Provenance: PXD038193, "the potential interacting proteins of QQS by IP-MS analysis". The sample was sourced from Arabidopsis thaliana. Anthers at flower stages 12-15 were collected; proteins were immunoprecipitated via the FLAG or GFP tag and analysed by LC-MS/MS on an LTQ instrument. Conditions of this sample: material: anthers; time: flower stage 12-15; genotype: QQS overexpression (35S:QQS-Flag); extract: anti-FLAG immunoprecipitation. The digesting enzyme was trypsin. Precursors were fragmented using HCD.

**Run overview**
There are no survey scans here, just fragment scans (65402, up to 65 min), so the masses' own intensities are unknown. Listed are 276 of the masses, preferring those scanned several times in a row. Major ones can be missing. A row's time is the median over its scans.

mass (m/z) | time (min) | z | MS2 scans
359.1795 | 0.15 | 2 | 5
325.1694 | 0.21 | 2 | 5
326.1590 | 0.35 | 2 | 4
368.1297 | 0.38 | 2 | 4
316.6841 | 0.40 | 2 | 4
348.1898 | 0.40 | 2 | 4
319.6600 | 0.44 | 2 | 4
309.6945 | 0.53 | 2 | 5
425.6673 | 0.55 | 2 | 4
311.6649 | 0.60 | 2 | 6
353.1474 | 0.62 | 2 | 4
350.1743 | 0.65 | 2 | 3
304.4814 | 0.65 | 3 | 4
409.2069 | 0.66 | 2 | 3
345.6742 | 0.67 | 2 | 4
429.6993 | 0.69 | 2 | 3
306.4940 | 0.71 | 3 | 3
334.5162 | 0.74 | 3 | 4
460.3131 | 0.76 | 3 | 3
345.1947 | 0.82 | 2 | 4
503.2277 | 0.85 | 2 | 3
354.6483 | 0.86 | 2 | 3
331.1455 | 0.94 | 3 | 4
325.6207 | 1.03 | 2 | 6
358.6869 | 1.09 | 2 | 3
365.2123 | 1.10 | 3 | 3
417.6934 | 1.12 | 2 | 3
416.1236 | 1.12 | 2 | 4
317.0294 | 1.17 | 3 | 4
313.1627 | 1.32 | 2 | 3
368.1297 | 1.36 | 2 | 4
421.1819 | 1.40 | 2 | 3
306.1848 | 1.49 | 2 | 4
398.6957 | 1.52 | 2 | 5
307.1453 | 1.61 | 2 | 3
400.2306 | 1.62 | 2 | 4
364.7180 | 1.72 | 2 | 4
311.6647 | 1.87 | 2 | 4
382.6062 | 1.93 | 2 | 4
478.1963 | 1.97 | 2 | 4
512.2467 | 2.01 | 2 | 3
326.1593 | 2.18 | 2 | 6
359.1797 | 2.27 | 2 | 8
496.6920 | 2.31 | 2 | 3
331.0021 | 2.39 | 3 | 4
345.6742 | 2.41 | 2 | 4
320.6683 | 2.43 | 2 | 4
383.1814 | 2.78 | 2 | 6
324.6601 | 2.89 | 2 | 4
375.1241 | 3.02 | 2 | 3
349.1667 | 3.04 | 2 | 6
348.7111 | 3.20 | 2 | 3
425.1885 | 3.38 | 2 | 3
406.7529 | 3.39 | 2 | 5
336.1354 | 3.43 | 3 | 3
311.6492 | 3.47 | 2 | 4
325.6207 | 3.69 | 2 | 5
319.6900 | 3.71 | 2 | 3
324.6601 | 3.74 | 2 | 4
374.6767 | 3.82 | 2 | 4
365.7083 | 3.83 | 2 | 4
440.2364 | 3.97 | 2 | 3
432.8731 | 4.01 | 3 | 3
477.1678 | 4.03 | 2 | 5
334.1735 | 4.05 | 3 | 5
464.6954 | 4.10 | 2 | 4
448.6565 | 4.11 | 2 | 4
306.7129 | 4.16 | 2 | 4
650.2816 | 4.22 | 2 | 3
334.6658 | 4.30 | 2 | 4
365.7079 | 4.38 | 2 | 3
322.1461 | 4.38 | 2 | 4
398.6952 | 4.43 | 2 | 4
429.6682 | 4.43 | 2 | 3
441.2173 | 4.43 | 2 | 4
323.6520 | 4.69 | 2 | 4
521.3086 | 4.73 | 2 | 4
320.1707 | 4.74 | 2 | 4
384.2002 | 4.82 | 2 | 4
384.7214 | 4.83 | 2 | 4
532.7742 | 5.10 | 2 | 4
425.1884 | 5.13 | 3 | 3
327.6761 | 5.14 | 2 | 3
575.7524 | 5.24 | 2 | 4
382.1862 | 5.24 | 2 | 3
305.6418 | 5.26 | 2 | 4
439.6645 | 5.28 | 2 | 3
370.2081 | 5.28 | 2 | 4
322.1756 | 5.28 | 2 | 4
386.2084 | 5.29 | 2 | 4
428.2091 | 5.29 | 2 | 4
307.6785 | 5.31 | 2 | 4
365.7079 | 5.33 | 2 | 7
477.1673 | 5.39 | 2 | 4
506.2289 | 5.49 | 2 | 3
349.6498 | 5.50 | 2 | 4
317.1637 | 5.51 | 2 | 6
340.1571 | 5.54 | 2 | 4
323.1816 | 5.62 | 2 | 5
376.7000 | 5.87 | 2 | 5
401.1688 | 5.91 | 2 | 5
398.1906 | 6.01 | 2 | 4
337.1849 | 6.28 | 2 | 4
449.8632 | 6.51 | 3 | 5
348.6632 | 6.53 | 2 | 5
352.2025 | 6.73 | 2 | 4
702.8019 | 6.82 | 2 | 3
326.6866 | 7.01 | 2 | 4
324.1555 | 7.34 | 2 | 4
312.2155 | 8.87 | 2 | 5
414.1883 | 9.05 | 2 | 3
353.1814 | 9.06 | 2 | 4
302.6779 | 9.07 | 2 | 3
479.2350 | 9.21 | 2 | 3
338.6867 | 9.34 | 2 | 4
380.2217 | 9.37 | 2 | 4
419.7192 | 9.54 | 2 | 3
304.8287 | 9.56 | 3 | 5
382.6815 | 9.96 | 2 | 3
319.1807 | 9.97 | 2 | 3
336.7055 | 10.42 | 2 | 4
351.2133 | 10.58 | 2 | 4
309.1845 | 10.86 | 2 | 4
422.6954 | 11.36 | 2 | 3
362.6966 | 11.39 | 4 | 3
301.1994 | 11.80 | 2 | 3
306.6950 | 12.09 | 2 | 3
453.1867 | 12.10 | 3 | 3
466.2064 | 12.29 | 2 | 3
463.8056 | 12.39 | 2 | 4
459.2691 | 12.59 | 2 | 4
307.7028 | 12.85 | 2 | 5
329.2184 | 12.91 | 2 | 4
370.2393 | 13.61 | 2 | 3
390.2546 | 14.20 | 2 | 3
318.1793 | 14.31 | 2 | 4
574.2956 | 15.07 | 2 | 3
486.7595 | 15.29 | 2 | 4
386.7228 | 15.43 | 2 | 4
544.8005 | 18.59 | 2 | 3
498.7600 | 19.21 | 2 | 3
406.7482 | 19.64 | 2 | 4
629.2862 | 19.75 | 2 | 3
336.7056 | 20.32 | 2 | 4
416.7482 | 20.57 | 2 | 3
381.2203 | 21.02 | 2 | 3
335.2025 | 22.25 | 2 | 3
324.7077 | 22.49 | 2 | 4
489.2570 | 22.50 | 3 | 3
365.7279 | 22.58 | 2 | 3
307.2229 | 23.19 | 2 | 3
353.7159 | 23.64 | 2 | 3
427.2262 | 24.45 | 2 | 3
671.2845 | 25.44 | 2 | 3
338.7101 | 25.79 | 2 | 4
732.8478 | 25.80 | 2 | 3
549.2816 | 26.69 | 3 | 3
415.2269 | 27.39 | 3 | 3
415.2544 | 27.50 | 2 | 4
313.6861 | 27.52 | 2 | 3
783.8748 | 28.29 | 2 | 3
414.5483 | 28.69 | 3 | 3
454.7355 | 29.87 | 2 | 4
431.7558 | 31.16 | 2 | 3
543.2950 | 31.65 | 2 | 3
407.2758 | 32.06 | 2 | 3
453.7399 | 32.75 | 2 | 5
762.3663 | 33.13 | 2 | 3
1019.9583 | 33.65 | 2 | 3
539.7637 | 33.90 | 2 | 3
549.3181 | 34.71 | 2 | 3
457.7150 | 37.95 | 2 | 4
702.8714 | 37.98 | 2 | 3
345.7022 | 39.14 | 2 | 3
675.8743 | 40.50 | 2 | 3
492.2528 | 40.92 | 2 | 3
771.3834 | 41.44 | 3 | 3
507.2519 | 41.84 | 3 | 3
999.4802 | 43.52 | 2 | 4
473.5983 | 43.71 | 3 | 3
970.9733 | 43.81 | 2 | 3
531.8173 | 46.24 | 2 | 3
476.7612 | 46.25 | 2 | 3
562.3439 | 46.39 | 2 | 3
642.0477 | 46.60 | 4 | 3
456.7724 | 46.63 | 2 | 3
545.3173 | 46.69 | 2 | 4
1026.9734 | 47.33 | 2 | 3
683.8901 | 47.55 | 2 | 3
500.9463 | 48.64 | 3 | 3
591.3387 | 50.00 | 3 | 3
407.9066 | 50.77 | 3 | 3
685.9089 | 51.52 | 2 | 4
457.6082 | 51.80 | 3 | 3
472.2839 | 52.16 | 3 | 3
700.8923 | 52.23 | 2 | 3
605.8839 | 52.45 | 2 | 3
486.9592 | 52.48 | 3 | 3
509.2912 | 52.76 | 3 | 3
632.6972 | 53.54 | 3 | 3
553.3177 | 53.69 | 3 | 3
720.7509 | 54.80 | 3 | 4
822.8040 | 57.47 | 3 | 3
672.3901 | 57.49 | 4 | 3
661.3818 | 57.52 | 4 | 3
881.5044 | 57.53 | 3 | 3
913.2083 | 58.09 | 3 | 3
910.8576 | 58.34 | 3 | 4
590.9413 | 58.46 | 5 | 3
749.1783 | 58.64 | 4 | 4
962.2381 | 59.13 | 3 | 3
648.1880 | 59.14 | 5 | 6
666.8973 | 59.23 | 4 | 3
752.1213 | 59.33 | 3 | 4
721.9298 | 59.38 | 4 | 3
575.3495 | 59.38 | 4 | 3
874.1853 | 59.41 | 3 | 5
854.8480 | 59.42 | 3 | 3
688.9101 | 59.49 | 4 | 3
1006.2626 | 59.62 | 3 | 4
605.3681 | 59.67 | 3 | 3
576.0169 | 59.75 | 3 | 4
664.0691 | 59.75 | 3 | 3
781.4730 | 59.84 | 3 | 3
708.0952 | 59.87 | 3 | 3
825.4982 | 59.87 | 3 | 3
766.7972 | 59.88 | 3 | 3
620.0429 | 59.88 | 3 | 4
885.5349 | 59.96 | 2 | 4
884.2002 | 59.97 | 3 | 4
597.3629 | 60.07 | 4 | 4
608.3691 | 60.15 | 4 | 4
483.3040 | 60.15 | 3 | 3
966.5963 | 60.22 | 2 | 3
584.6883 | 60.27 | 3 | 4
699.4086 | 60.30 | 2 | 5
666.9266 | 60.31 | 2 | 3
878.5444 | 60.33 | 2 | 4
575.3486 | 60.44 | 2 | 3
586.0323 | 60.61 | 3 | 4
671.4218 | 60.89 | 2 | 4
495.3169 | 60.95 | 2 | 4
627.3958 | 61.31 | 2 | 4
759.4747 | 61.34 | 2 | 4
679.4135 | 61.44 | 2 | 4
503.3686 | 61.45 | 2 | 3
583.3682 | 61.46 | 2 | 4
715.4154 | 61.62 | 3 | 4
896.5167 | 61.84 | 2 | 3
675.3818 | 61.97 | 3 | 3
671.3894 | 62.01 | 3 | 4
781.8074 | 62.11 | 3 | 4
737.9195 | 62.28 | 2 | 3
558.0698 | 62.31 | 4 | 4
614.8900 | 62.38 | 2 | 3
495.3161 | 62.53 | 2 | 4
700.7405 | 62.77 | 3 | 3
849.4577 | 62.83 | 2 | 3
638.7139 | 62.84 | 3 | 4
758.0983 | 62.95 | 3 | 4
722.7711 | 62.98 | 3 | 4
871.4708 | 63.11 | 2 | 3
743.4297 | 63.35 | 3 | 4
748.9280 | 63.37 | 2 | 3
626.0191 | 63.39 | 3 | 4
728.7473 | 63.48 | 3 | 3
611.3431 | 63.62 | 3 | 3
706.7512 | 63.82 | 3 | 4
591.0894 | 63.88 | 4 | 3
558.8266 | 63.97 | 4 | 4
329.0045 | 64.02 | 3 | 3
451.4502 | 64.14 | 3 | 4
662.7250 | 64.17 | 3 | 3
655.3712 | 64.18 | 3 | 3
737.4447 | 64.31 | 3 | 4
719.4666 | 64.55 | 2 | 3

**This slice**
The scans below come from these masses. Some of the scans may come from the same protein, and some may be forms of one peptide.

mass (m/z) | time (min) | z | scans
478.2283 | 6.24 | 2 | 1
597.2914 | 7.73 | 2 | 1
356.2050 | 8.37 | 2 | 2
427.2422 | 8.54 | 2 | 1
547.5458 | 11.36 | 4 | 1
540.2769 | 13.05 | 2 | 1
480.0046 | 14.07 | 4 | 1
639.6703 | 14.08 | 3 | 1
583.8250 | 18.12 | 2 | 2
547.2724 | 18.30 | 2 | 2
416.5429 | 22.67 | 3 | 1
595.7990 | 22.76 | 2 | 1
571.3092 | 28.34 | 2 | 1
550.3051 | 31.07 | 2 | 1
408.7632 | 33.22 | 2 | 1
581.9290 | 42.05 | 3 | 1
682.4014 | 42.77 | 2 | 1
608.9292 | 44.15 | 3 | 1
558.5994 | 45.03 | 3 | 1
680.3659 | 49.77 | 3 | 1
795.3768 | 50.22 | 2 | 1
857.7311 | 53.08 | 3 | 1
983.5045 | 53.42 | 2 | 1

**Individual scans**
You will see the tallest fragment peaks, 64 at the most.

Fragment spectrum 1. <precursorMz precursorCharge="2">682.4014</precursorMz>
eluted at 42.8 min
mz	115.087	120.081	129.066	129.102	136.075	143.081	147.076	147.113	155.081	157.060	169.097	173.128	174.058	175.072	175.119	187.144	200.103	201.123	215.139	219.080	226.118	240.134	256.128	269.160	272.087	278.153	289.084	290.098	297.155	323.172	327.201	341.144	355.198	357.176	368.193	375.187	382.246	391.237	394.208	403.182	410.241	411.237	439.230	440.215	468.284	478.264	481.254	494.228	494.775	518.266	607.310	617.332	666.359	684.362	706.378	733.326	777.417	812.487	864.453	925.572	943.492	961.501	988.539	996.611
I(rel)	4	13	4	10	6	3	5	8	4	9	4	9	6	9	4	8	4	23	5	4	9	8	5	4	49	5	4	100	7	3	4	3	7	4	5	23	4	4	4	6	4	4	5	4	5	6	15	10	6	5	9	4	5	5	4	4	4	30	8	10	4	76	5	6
Annotation: a2 at 115.087 | y1-H2O at 129.102 | b2 at 143.081 | y1 at 147.113 | b3 at 200.103 | a4 at 269.160 | b4 at 297.155 | b5 at 368.193 | a6 at 411.237 | b6 at 439.230 | y7 at 812.487 | y8 at 925.572 | y9 at 996.611
Putative IDs:
1. AAGPAALPENVLLK (high, 85%)
2. another sequence or form (very low, 15%)
Protein: Phosphoserine aminotransferase 2, chloroplastic (PSAT2, Q9SHP0)

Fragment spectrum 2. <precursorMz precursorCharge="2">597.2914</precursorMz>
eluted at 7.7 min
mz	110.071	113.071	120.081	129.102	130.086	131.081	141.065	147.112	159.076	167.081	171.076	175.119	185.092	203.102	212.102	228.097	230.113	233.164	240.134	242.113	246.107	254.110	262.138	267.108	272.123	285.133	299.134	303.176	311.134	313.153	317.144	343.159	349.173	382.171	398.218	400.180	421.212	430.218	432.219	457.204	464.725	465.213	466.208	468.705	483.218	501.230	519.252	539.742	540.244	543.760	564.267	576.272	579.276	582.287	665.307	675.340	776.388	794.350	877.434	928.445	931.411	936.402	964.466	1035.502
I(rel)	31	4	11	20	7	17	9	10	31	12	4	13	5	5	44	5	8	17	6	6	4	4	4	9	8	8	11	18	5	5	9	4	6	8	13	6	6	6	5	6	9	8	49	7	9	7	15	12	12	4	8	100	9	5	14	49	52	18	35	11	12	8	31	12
Annotation: a2 at 131.081 | b2-H2O at 141.065 | b2 at 159.076 | y1 at 175.119 | internal-TT-H2O at 185.092 | internal-TT at 203.102 | b3-H2O at 212.102 | internal-SAS-H2O at 228.097 | b3 at 230.113 | internal-SAS at 246.107 | b4-H2O at 299.134 | y2 at 303.176 | b4 at 317.144 | b5-H2O at 400.180 | y8-H2O++ at 430.218 | y3 at 432.219 | b6-H2O at 501.230 | y4 at 519.252 | y5 at 576.272 | y7 at 776.388 | y8 at 877.434 | y9 at 964.466 | y10 at 1035.502
Putative IDs:
1. ASASTTVGSEQR (very high, 99%)
Protein: Phosphoserine aminotransferase 2, chloroplastic (PSAT2, Q9SHP0)

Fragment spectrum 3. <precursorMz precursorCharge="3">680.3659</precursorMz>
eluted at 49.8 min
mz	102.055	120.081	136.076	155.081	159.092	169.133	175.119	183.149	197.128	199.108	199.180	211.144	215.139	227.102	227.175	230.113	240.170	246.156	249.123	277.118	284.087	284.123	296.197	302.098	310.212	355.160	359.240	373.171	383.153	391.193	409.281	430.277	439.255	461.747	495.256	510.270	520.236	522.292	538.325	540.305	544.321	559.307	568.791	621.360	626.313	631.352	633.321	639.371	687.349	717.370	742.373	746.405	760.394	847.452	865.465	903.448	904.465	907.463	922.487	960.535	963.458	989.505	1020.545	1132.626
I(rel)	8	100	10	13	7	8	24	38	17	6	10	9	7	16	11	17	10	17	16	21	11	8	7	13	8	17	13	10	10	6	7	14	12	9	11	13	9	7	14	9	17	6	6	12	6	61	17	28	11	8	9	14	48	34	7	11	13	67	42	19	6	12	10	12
Annotation: immonium E at 102.055 | immonium F at 120.081 | internal-GP at 155.081 | a2 at 169.133 | y1 at 175.119 | internal-PI-CO at 183.149 | b2 at 197.128 | internal-TP at 199.108 | internal-PI at 211.144 | internal-PE at 227.102 | y2 at 246.156 | internal-FE-CO at 249.123 | internal-FE at 277.118 | internal-PEG at 284.123 | b3 at 296.197 | internal-PVL at 310.212 | y3 at 359.240 | b4 at 409.281 | y4 at 430.277 | internal-PVLE at 439.255 | b5 at 538.325 | internal-PVLET at 540.305 | y5 at 544.321 | y10++ at 559.307 | b6-H2O at 621.360 | y6 at 631.352 | b6 at 639.371 | y7 at 760.394 | b8-H2O at 847.452 | b8 at 865.465 | y8 at 907.463 | b9 at 922.487 | y9 at 1020.545 | b11 at 1132.626
Putative IDs:
1. VPVLETPEGPIFESNAIAR (very high, 98%)
Protein: Probable elongation factor 1-gamma 2 (At1g57720, Q9FVT2)

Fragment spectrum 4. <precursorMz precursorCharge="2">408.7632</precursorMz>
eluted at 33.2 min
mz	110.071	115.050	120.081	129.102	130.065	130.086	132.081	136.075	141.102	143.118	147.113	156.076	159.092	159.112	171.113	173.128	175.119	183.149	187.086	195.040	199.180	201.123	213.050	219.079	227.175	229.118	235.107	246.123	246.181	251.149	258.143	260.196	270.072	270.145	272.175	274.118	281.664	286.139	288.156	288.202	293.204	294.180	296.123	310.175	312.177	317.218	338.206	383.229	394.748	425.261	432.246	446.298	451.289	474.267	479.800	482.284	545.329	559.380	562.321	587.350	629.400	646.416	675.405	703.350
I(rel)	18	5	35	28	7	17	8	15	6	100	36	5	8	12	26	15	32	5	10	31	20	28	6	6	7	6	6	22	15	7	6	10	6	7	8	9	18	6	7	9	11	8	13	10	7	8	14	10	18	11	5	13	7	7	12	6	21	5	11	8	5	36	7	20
Annotation: y1-H2O at 129.102 | y1-NH3 at 130.086 | a2 at 143.118 | y1 at 147.113 | b2 at 171.113 | y2 at 246.181 | b3 at 258.143 | internal-SLS-H2O at 270.145 | internal-SLS at 288.156 | y4 at 446.298 | y5 at 559.380 | y6 at 646.416
Putative IDs:
1. GLSLSIVK (very high, 98%)
Protein: Dual specificity protein kinase YAK1 homolog (YAK1, Q8RWH3)

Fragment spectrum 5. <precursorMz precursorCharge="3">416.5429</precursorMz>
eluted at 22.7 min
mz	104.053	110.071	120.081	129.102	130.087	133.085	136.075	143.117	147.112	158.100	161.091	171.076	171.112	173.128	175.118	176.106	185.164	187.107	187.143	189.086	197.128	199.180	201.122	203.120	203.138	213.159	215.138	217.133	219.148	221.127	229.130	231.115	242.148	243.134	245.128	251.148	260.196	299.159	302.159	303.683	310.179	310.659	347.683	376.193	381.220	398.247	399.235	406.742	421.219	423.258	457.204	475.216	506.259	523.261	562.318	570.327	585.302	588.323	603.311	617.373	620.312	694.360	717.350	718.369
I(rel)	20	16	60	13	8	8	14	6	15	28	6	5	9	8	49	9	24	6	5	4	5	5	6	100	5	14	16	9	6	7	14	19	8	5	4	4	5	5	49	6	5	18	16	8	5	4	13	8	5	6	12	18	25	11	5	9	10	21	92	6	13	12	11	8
Annotation: immonium H at 110.071 | immonium F at 120.081 | y1 at 175.118 | a2 at 221.127 | b2-H2O at 231.115 | y4++ at 299.159 | y5++ at 347.683 | y6++ at 421.219 | y5 at 694.360
Putative IDs:
1. FTSAFPH(+57.02)VER (very low, 25%)
2. FTSAFPHVE(+57.02)R (very low, 10%)
3. another sequence or form (moderate, 65%)
Protein: Probable elongation factor 1-gamma 2 (At1g57720, Q9FVT2), if the peptide is right

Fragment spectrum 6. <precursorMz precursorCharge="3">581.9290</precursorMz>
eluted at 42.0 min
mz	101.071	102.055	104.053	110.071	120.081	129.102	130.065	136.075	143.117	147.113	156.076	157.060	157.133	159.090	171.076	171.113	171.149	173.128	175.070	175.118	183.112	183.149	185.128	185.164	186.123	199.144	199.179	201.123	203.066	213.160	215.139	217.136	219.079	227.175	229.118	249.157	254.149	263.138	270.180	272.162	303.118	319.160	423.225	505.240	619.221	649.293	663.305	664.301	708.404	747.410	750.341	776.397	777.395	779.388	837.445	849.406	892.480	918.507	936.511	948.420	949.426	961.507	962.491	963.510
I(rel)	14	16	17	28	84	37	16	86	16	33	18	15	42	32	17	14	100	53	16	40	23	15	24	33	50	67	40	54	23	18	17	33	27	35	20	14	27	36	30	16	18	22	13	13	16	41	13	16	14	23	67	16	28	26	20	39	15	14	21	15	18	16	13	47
Annotation: y1-H2O at 129.102 | immonium Y at 136.075 | y1 at 147.113 | immonium W at 159.090 | a2 at 175.070 | b2 at 203.066 | y3 at 319.160 | y4 at 505.240 | b6 at 619.221 | y6 at 649.293 | y7 at 750.341 | y8 at 849.406 | y9 at 962.491
Putative IDs:
1. SDDSVDYIVTGSWGDK (very high, 99%)
Protein: Phosphoserine aminotransferase 2, chloroplastic (PSAT2, Q9SHP0)

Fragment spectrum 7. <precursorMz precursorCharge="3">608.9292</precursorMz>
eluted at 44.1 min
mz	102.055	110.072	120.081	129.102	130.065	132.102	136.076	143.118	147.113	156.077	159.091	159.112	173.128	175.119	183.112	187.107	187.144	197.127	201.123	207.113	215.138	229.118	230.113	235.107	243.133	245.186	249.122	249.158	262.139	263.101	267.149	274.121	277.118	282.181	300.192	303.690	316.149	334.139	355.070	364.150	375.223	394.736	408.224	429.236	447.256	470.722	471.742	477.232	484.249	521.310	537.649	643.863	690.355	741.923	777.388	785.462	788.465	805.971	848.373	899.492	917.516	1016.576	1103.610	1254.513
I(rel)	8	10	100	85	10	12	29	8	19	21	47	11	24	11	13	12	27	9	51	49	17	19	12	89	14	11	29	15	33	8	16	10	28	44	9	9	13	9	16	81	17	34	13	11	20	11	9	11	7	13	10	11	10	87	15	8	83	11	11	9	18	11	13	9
Annotation: immonium E at 102.055 | immonium F at 120.081 | y1 at 175.119 | a2 at 249.122 | b2 at 277.118 | y7 at 848.373 | y11 at 1254.513
Putative IDs:
1. FEFFSDGFADDDEKR (high, 90%)
Protein: UDP-glycosyltransferase 84A3 (UGT84A3, O23401)
Likely interfering peptide: ISVEPAVLNFK (2+, m/z 608.85): y1 at 147.113 | b2 at 201.123 | b3 at 300.192 | y3 at 408.224 | b4 at 429.236 | y4 at 521.310 | y7 at 788.465 | y9 at 1016.576 | y10 at 1103.610

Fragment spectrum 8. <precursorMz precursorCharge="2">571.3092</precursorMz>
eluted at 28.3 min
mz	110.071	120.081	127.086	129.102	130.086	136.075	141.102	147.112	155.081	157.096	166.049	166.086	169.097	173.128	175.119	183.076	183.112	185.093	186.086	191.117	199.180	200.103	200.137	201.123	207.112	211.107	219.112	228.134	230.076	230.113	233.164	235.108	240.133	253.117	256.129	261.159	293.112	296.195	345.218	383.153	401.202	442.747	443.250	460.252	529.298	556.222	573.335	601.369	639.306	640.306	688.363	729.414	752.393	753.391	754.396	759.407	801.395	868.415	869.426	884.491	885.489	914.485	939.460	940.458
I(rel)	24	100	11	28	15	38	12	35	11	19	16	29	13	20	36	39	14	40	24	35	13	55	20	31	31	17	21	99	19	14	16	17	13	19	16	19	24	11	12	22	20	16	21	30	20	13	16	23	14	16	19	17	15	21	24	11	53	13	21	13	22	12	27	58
Annotation: y1-H2O at 129.102 | y1-NH3 at 130.086 | y1 at 147.112 | a2 at 200.137 | b2-NH3 at 211.107 | b2 at 228.134 | y7++ at 401.202 | y4-NH3 at 443.250 | y7 at 801.395 | y8 at 914.485
Putative IDs:
1. INLPEDDVVK (high, 90%)
Protein: Dual specificity protein kinase YAK1 homolog (YAK1, Q8RWH3)

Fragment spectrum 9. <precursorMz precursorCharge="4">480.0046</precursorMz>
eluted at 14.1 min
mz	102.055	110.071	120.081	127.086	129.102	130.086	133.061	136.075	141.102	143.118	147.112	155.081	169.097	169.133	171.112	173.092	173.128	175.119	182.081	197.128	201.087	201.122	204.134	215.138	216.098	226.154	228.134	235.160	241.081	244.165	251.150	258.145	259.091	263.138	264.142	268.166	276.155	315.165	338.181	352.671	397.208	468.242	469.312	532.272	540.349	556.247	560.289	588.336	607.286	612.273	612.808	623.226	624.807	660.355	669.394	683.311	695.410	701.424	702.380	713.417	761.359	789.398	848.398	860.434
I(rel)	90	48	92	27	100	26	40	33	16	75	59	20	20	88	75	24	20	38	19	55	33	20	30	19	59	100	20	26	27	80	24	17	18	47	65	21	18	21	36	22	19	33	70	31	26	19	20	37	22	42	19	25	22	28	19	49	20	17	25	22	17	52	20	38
Annotation: immonium E at 102.055 | y1-H2O at 129.102 | y1-NH3 at 130.086 | y1 at 147.112 | a2 at 169.133 | b2 at 197.128 | y2-H2O at 226.154 | y4++ at 235.160 | y2 at 244.165 | b3 at 268.166 | b4 at 397.208 | b5 at 468.242 | y4 at 469.312 | y5 at 540.349 | b11++ at 560.289 | y11++ at 612.808 | b12++ at 624.807 | y6 at 669.394
Putative IDs:
1. PVAEAPKPAEEEEAPKPK (very high, 99%)
Protein: Probable elongation factor 1-gamma 2 (At1g57720, Q9FVT2)

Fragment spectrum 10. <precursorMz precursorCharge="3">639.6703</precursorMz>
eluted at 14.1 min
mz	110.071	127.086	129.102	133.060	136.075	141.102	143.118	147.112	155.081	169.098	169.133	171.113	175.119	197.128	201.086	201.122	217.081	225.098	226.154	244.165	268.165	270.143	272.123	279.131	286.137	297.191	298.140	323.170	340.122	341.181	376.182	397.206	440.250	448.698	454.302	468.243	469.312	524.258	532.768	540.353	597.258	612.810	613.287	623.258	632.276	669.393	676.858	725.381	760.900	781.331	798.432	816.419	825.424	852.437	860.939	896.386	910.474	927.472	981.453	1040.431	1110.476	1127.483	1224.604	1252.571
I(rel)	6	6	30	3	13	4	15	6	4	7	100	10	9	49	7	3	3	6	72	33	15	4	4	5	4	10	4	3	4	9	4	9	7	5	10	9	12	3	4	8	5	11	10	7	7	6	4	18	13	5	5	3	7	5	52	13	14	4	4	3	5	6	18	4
The same neutral mass as scan 9, in a different charge state and at about the same time. Shared peaks include that scan's b4, b5, y1, y2, y4, y5, y6 and y11++.
Annotation: y1-H2O at 129.102 | internal-AP-CO at 141.102 | internal-VA-CO at 143.118 | y1 at 147.112 | internal-AP at 169.098 | a2 at 169.133 | internal-VA at 171.113 | b2 at 197.128 | internal-AE at 201.086 | y2-H2O at 226.154 | y2 at 244.165 | b3 at 268.165 | internal-AEA at 272.123 | internal-APK at 297.191 | internal-EAP at 298.140 | b4 at 397.206 | a5 at 440.250 | b5 at 468.243 | y4 at 469.312 | y5 at 540.353 | y11++ at 612.810 | y6 at 669.393 | y12++ at 676.858 | y13++ at 725.381 | y14++ at 760.900 | y7 at 798.432 | y15-H2O++ at 816.419 | y15++ at 825.424 | y16-NH3++ at 852.437 | y16++ at 860.939 | y17++ at 910.474 | y8 at 927.472 | y11 at 1224.604
Putative IDs:
1. PVAEAPKPAEEEEAPKPK (very high, 99%)
Protein: Probable elongation factor 1-gamma 2 (At1g57720, Q9FVT2)

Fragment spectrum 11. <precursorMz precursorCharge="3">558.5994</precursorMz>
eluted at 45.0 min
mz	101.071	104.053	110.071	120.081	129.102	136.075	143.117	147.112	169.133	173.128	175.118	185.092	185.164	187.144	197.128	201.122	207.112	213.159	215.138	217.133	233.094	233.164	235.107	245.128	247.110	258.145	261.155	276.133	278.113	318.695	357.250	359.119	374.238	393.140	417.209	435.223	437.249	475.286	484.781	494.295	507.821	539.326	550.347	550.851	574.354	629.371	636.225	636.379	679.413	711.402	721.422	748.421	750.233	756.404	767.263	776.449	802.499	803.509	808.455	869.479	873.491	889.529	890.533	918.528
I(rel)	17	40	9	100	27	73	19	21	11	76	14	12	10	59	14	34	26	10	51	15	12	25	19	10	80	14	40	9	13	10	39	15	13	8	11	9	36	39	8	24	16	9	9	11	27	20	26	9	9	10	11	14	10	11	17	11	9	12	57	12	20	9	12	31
Annotation: immonium M at 104.053 | immonium F at 120.081 | y1-H2O at 129.102 | immonium Y at 136.075 | y1 at 147.112 | y2 at 261.155 | b2 at 278.113 | internal-NDE at 359.119 | y3 at 374.238 | b3 at 393.140 | internal-SFVT at 435.223 | y4 at 475.286 | y5 at 574.354 | b5 at 636.225 | y6 at 721.422 | b6-NH3 at 750.233 | b6 at 767.263 | y7 at 808.455
Putative IDs:
1. YNDENMVSFVTLNK (very high, 99%)
Protein: Probable elongation factor 1-gamma 2 (At1g57720, Q9FVT2) (or a close relative)

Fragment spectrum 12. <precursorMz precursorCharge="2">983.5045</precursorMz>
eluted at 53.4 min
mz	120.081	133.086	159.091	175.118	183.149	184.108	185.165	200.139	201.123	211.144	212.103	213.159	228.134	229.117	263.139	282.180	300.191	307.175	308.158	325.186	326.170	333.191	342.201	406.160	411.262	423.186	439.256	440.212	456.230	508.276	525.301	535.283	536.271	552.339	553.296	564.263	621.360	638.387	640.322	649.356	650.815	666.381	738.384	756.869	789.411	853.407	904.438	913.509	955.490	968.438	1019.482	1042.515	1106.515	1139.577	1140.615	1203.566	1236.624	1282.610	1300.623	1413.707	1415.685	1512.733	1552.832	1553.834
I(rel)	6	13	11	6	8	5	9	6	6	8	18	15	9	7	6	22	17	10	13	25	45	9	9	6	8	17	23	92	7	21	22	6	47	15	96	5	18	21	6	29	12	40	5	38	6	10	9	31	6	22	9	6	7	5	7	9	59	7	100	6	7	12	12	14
Annotation: immonium W at 159.091 | internal-PL-CO at 183.149 | a2 at 184.108 | internal-VL-CO at 185.165 | internal-LD-CO at 201.123 | internal-PL at 211.144 | b2 at 212.103 | internal-VL at 213.159 | internal-LD at 229.117 | b3-H2O at 307.175 | b3-NH3 at 308.158 | b3 at 325.186 | internal-PLD at 326.170 | y2 at 333.191 | internal-LDL at 342.201 | b4-NH3 at 423.186 | internal-PLDL at 439.256 | b4 at 440.212 | a5 at 525.301 | b5-H2O at 535.283 | b5-NH3 at 536.271 | internal-PLDLL at 552.339 | b5 at 553.296 | a6 at 638.387 | b6-NH3 at 649.356 | y11++ at 650.815 | b6 at 666.381 | y8-CH4SO at 955.490 | y8 at 1019.482 | y9-CH4SO at 1042.515 | y9 at 1106.515 | y10-CH4SO at 1139.577 | y10 at 1203.566 | y11-CH4SO at 1236.624 | y11-H2O at 1282.610 | y11 at 1300.623 | y12 at 1413.707
Putative IDs:
1. NPLDLLPPSPM(+15.99)VLDDWK (very high, 99%)
Protein: Probable elongation factor 1-gamma 2 (At1g57720, Q9FVT2) (or a close relative)

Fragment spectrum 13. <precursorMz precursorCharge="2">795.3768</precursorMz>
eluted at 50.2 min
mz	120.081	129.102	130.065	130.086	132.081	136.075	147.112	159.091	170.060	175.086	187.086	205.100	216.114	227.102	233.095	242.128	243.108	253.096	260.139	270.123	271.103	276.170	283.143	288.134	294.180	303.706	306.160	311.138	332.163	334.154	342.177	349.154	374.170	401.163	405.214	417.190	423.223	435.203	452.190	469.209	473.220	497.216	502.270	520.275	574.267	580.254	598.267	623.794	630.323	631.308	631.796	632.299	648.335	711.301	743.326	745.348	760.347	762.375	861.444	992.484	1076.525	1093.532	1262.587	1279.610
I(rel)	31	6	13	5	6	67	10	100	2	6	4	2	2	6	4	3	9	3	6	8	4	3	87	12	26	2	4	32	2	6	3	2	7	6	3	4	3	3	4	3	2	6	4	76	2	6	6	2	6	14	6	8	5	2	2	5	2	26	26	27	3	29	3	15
Annotation: immonium F at 120.081 | y1-H2O at 129.102 | y1-NH3 at 130.086 | immonium Y at 136.075 | y1 at 147.112 | immonium W at 159.091 | internal-TM-CO at 205.100 | internal-PE at 227.102 | internal-TM at 233.095 | internal-NQ at 243.108 | internal-WT-CO at 260.139 | internal-WT-H2O at 270.123 | y2-H2O at 276.170 | a2 at 283.143 | internal-WT at 288.134 | y2 at 294.180 | internal-FW-CO at 306.160 | b2 at 311.138 | internal-TMV at 332.163 | internal-FW at 334.154 | internal-VNQ at 342.177 | internal-PEF at 374.170 | y3-H2O at 405.214 | internal-FWT-H2O at 417.190 | y3 at 423.223 | internal-FWT at 435.203 | internal-MVNQ at 473.220 | b3 at 497.216 | y4-H2O at 502.270 | y4 at 520.275 | b4-H2O at 580.254 | b4 at 598.267 | y5-H2O at 630.323 | y5-NH3 at 631.308 | y10-NH3++ at 631.796 | y10-NH3++ isotope at 632.299 | y5 at 648.335 | b5-H2O at 711.301 | y6-NH3 at 745.348 | y6 at 762.375 | y7 at 861.444 | y8 at 992.484 | y9 at 1093.532 | y10-NH3 at 1262.587 | y10 at 1279.610
Putative IDs:
1. YFWTMVNQPEFK (very high, 99%)
Protein: Probable elongation factor 1-gamma 2 (At1g57720, Q9FVT2)

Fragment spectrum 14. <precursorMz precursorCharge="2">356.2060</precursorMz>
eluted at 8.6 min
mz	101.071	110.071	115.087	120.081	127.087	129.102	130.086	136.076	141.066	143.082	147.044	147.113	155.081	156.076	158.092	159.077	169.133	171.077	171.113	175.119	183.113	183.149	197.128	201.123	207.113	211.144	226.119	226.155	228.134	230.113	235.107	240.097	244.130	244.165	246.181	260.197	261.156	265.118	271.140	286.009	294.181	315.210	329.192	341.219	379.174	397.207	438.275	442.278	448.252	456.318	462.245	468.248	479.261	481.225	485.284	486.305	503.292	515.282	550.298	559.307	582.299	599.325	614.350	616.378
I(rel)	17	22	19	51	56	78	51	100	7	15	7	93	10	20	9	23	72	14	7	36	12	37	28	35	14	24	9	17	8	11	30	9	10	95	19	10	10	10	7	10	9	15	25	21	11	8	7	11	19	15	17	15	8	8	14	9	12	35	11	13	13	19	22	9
Compared with scan 10, the neutral mass is about 1205.59 Da lighter. Recurring here: that scan's b2, b4, b5, y1 and y2.
Annotation: y1-H2O at 129.102 | y1-NH3 at 130.086 | y1 at 147.113 | a2 at 169.133 | b2 at 197.128 | y2-H2O at 226.155 | y2 at 244.165 | b4 at 397.207 | b5 at 468.248 | y5 at 515.282 | y6 at 614.350
Putative IDs:
1. PVAEAPK (high, 95%)
Protein: Probable elongation factor 1-gamma 2 (At1g57720, Q9FVT2) (or a close relative)

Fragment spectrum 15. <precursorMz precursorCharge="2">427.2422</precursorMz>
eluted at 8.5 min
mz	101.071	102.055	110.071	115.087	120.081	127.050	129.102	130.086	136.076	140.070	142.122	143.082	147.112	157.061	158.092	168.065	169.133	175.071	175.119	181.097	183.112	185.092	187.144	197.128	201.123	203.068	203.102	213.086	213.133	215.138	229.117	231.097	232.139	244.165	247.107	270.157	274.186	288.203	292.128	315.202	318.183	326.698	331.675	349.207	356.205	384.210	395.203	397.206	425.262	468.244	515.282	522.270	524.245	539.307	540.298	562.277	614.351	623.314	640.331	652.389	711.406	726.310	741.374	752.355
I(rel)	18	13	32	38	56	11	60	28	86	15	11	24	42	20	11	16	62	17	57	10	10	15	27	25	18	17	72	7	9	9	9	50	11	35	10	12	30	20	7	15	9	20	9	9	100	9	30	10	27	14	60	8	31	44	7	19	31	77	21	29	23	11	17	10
Against scan 14, this peptide measures about 142.07 Da heavier. Shared peaks include scan 14's y1, y2, y5 and y6.
Annotation: immonium E at 102.055 | a2 at 115.087 | y1-H2O at 129.102 | y1-NH3 at 130.086 | b2 at 143.082 | y1 at 147.112 | y2 at 244.165 | y3 at 315.202 | y7++ at 356.205 | internal-PVAE at 397.206 | internal-PVAEA at 468.244 | y5 at 515.282 | y6 at 614.351 | y7 at 711.406
Putative IDs:
1. AAPVAEAPK (very high, 99%)
Protein: Probable elongation factor 1-gamma 2 (At1g57720, Q9FVT2)

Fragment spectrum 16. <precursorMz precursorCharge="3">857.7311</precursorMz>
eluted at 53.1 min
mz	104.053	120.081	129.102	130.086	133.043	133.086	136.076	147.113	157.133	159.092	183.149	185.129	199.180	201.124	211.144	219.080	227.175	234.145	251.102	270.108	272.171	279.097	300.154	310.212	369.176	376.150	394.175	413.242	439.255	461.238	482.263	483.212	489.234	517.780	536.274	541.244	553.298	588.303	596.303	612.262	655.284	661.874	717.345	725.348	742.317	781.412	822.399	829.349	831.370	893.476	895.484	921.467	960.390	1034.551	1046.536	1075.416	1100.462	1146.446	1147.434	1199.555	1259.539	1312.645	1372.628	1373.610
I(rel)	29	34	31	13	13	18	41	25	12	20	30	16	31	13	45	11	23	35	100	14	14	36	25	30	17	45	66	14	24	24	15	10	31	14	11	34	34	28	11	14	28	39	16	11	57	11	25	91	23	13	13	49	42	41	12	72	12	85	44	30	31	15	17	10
Annotation: immonium M at 104.053 | immonium F at 120.081 | y1-H2O at 129.102 | y1-NH3 at 130.086 | immonium C(cam) at 133.043 | immonium Y at 136.076 | y1 at 147.113 | internal-IA-CO at 157.133 | internal-PL-CO at 183.149 | internal-IA at 185.129 | internal-LI-CO at 199.180 | internal-PL at 211.144 | internal-MS at 219.080 | internal-LI at 227.175 | y2 at 234.145 | a2 at 251.102 | internal-PDG at 270.108 | b2 at 279.097 | internal-IAD at 300.154 | internal-PLV at 310.212 | internal-PDGV at 369.176 | b3 at 376.150 | y3 at 394.175 | internal-LIAD at 413.242 | internal-PLVE at 439.255 | a4 at 461.238 | internal-PDGVL at 482.263 | b4 at 489.234 | y4 at 541.244 | internal-PLVEN at 553.298 | b5 at 588.303 | y5 at 655.284 | b6 at 717.345 | y6 at 742.317 | y7 at 829.349 | y8 at 960.390 | y9 at 1075.416 | y10 at 1146.446 | b11 at 1199.555 | y11 at 1259.539 | b12 at 1312.645 | y12 at 1372.628
Putative IDs:
1. DYPLVENPDGVLIADMSSNFC(+57.02)SK (very high, 99%)
Protein: Phosphoserine aminotransferase 2, chloroplastic (PSAT2, Q9SHP0)

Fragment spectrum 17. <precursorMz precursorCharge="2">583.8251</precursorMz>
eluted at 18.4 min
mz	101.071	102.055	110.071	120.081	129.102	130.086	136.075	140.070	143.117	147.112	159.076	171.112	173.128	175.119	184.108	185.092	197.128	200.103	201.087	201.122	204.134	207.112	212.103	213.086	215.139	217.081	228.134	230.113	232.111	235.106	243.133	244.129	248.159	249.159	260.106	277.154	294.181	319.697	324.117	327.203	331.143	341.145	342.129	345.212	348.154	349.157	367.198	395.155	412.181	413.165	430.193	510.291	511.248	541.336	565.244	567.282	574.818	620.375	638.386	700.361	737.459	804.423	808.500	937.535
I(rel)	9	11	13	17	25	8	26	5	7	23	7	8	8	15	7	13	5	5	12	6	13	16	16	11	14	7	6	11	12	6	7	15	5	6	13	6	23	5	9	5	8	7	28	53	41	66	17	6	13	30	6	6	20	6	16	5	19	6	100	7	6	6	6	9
Annotation: a1 at 101.071 | immonium E at 102.055 | y1-H2O at 129.102 | y1-NH3 at 130.086 | internal-AV-CO at 143.117 | y1 at 147.112 | internal-AV at 171.112 | internal-VP at 197.128 | internal-EA at 201.087 | b2-H2O at 212.103 | b2-NH3 at 213.086 | b2 at 230.113 | y2 at 248.159 | internal-VPP at 294.181 | y6++ at 319.697 | y3-H2O at 327.203 | b3-H2O at 341.145 | b3-NH3 at 342.129 | y3 at 345.212 | b4-H2O at 412.181 | b4-NH3 at 413.165 | b4 at 430.193 | b5-H2O at 511.248 | y5 at 541.336 | parent-H2O++ at 574.818 | y6-H2O at 620.375 | y6 at 638.386 | y7 at 737.459 | b8-H2O at 804.423 | y8 at 808.500 | y9 at 937.535
Putative IDs:
1. QTEAVPPVPTK (very high, 99%)
Protein: Probable elongation factor 1-gamma 2 (At1g57720, Q9FVT2)

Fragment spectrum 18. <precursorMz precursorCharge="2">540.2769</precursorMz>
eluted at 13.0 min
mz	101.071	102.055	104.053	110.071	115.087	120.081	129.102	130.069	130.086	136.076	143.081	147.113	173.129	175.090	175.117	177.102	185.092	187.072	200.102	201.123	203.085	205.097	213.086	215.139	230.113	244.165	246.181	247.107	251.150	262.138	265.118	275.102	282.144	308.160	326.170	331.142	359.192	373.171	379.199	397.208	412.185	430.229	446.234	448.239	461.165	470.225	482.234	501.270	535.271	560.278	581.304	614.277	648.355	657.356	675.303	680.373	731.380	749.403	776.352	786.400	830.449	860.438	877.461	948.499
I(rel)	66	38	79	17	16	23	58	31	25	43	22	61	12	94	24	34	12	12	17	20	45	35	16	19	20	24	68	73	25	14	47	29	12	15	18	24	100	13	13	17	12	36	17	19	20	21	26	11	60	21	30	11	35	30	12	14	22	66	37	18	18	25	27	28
Annotation: immonium Q at 101.071 | immonium M at 104.053 | y1-H2O at 129.102 | y1-NH3 at 130.086 | y1 at 147.113 | a2 at 175.090 | b2 at 203.085 | y2 at 246.181 | b3 at 331.142 | y4-H2O at 430.229 | y4 at 448.239 | y5 at 535.271 | y6 at 648.355 | y7 at 749.403 | y8-NH3 at 860.438 | y8 at 877.461 | y9 at 948.499
Putative IDs:
1. MAQTLSSDVK (very high, 99%)
Protein: UDP-glycosyltransferase 84A3 (UGT84A3, O23401)

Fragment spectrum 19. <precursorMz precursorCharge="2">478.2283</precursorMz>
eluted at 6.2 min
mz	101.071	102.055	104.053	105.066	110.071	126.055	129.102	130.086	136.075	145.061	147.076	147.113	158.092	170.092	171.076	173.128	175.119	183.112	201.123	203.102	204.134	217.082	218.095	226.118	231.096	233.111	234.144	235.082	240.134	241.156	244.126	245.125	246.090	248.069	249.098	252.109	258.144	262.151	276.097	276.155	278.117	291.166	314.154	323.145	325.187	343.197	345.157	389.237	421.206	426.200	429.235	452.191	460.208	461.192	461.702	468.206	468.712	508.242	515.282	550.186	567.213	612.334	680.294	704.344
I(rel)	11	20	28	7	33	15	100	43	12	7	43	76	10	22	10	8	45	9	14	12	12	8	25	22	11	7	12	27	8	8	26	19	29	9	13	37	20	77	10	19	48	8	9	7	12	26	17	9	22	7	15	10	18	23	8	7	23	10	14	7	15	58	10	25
Annotation: immonium E at 102.055 | immonium H at 110.071 | y1-H2O at 129.102 | y1-NH3 at 130.086 | y1 at 147.113 | b2-NH3 at 235.082 | y4-NH3++ at 244.126 | b2 at 252.109 | y2-H2O at 258.144 | y2 at 276.155 | b3 at 323.145 | y3 at 389.237 | y7++ at 421.206 | b4 at 452.191 | b5-NH3 at 550.186 | b5 at 567.213 | b6 at 680.294 | y6 at 704.344
Putative IDs:
1. NHAEDIEK (very high, 99%)
Protein: RNA polymerase II transcriptional coactivator KIWI (KIWI, O65154)

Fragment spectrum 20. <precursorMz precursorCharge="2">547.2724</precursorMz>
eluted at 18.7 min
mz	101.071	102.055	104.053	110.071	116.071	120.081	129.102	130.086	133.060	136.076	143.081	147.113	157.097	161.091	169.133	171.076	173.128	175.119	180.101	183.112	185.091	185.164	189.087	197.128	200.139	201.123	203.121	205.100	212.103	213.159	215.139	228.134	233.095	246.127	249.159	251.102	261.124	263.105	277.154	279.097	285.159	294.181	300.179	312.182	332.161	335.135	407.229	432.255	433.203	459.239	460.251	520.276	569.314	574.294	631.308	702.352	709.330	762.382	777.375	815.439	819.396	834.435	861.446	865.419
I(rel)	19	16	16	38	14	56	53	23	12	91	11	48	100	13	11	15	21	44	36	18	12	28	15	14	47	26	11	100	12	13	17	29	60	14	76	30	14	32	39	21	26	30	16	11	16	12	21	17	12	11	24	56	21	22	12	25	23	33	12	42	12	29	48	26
Relative to scan 13, the neutral mass is about 496.21 Da lighter. Recurring here: that scan's y1, y2, y4, y6 and y7.
Annotation: immonium Q at 101.071 | immonium E at 102.055 | immonium M at 104.053 | immonium F at 120.081 | y1-H2O at 129.102 | y1-NH3 at 130.086 | y1 at 147.113 | a2 at 205.100 | b2 at 233.095 | y2-NH3 at 277.154 | y2 at 294.181 | b3 at 332.161 | y4 at 520.276 | y5-NH3 at 631.308 | y6 at 762.382 | y7 at 861.446
Putative IDs:
1. TMVNQPEFK (very high, 99%)
Protein: Probable elongation factor 1-gamma 2 (At1g57720, Q9FVT2)

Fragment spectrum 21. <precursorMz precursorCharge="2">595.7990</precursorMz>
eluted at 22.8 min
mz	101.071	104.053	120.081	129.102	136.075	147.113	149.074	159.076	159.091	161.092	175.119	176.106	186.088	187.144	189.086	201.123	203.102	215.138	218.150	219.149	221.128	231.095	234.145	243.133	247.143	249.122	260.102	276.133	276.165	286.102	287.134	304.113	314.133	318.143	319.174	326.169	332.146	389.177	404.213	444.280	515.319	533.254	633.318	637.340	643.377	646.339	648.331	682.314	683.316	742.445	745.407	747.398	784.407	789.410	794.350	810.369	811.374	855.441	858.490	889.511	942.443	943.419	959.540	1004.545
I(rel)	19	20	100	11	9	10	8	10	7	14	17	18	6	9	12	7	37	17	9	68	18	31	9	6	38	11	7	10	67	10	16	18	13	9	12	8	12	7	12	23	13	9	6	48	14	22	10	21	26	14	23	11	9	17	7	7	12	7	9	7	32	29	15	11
Annotation: immonium F at 120.081 | y1 at 175.119 | a2 at 221.128 | b2 at 249.122 | y2-NH3 at 287.134 | b3-H2O at 318.143 | y5++ at 319.174 | b4-H2O at 389.177 | y5 at 637.340 | y6 at 784.407 | y7 at 855.441
Putative IDs:
1. FTSAFPHVER (very high, 99%)
Protein: Probable elongation factor 1-gamma 2 (At1g57720, Q9FVT2)

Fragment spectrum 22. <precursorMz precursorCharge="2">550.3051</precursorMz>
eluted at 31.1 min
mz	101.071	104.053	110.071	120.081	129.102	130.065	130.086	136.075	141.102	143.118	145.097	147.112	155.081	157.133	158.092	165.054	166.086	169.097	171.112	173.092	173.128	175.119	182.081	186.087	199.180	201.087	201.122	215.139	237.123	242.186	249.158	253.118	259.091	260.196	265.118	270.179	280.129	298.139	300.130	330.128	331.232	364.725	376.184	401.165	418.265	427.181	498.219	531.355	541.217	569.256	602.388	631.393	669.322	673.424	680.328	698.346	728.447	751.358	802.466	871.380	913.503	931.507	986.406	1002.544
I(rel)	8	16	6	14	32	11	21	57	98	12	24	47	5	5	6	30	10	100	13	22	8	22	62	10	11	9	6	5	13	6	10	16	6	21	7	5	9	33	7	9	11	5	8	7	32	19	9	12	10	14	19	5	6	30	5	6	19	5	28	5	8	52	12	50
Annotation: y1-H2O at 129.102 | y1-NH3 at 130.086 | a2 at 141.102 | y1 at 147.112 | b2 at 169.097 | internal-AE-CO at 173.092 | internal-IS-CO at 173.128 | internal-AE at 201.087 | internal-IS at 201.122 | y2-H2O at 242.186 | internal-EE at 259.091 | y2 at 260.196 | b3-H2O at 280.129 | b3 at 298.139 | internal-AEE at 330.128 | y3 at 331.232 | internal-AEEA at 401.165 | y4 at 418.265 | b4 at 427.181 | b5 at 498.219 | b6 at 569.256 | y6 at 602.388 | y7 at 673.424 | b8-H2O at 751.358 | y8 at 802.466 | y9-H2O at 913.503 | y9 at 931.507 | y10 at 1002.544
Putative IDs:
1. PAEEAAISALK (very high, 99%)
Protein: Probable elongation factor 1-gamma 2 (At1g57720, Q9FVT2)

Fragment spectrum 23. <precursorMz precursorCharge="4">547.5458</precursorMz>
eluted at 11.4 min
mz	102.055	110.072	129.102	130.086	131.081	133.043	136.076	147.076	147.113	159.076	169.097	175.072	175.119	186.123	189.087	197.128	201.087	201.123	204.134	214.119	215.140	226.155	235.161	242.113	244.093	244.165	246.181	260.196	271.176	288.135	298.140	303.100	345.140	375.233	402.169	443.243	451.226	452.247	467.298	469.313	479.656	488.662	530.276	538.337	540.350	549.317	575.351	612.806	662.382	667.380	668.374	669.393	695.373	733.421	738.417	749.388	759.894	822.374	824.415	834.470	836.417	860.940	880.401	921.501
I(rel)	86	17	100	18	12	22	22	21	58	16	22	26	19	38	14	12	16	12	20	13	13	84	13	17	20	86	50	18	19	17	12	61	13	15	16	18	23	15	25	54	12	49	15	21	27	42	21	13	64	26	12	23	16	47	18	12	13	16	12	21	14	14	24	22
Compared with scan 9, the neutral mass is about 270.16 Da heavier. Recurring here: scan 9's y1, y2, y4, y4++, y5, y6 and y11++. Shifted by that mass, divided by the ion's charge: scan 9's b2 to 467.298 (b5 here), b3 to 538.337 (b6 here), b4 to 667.380 (b7 here), b5 to 738.417 (b8 here), b11++ to 695.373 (b14++ here).
Annotation: immonium E at 102.055 | y1-H2O at 129.102 | y1-NH3 at 130.086 | y1 at 147.113 | y2-H2O at 226.155 | y4++ at 235.161 | y2 at 244.165 | b3 at 271.176 | internal-EAP at 298.140 | b5 at 467.298 | y4 at 469.313 | b6 at 538.337 | y5 at 540.350 | y11++ at 612.806 | b7 at 667.380 | y6 at 669.393 | b14++ at 695.373 | b8 at 738.417 | b15++ at 759.894 | b16++ at 824.415 | y16++ at 860.940
Putative IDs:
1. KAAPVAEAPKPAEEEEAPKPK (very high, 99%)
Protein: Probable elongation factor 1-gamma 2 (At1g57720, Q9FVT2)

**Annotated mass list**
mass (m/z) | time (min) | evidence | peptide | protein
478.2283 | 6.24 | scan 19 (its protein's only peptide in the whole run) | NHAEDIEK | KIWI (rests on one peptide)
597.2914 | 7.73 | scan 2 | ASASTTVGSEQR | PSAT2
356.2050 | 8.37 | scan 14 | PVAEAPK | At1g57720 (or a close relative)
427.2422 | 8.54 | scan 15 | AAPVAEAPK | At1g57720
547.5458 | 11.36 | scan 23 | KAAPVAEAPKPAEEEEAPKPK | At1g57720
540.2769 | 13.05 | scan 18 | MAQTLSSDVK | UGT84A3
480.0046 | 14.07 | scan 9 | PVAEAPKPAEEEEAPKPK | At1g57720
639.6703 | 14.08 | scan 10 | PVAEAPKPAEEEEAPKPK | At1g57720
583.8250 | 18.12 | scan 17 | QTEAVPPVPTK | At1g57720
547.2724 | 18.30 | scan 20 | TMVNQPEFK | At1g57720
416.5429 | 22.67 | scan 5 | FTSAFPH(+57.02)VER (only a guess) | At1g57720, if the peptide is right
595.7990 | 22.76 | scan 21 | FTSAFPHVER | At1g57720
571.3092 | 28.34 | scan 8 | INLPEDDVVK | YAK1
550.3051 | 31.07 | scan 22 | PAEEAAISALK | At1g57720
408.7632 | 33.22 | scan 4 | GLSLSIVK | YAK1
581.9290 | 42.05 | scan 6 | SDDSVDYIVTGSWGDK | PSAT2
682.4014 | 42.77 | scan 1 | AAGPAALPENVLLK | PSAT2
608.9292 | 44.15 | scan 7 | FEFFSDGFADDDEKR | UGT84A3
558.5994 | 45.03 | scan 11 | YNDENMVSFVTLNK | At1g57720 (or a close relative)
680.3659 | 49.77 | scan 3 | VPVLETPEGPIFESNAIAR | At1g57720
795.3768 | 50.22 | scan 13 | YFWTMVNQPEFK | At1g57720
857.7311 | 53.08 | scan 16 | DYPLVENPDGVLIADMSSNFC(+57.02)SK | PSAT2
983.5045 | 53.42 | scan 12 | NPLDLLPPSPM(+15.99)VLDDWK | At1g57720 (or a close relative)

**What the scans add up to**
- Scans 1, 2, 6 and 16: 4 peptides of Phosphoserine aminotransferase 2, chloroplastic (PSAT2, Q9SHP0). These scans cover residues 51-62, 67-80, 149-164 and 219-241 of its 422 residues.
- Scans 3, 9, 10, 11, 12, 13, 14, 15, 17, 20, 21, 22 and 23: 12 peptides of Probable elongation factor 1-gamma 2 (At1g57720, Q9FVT2). These scans cover residues 54-72, 125-135, 179-200, 208-218, 232-252, 255-271 and 307-320 of its 413 residues. 3 of the peptides could also come from a close relative. Scan 5 may belong here too.
- Scans 4 and 8: 2 peptides of Dual specificity protein kinase YAK1 homolog (YAK1, Q8RWH3). These scans cover residues 220-227 and 420-429 of its 956 residues.
- Scans 7 and 18: 2 peptides of UDP-glycosyltransferase 84A3 (UGT84A3, O23401). These scans cover residues 71-85 and 251-260 of its 479 residues.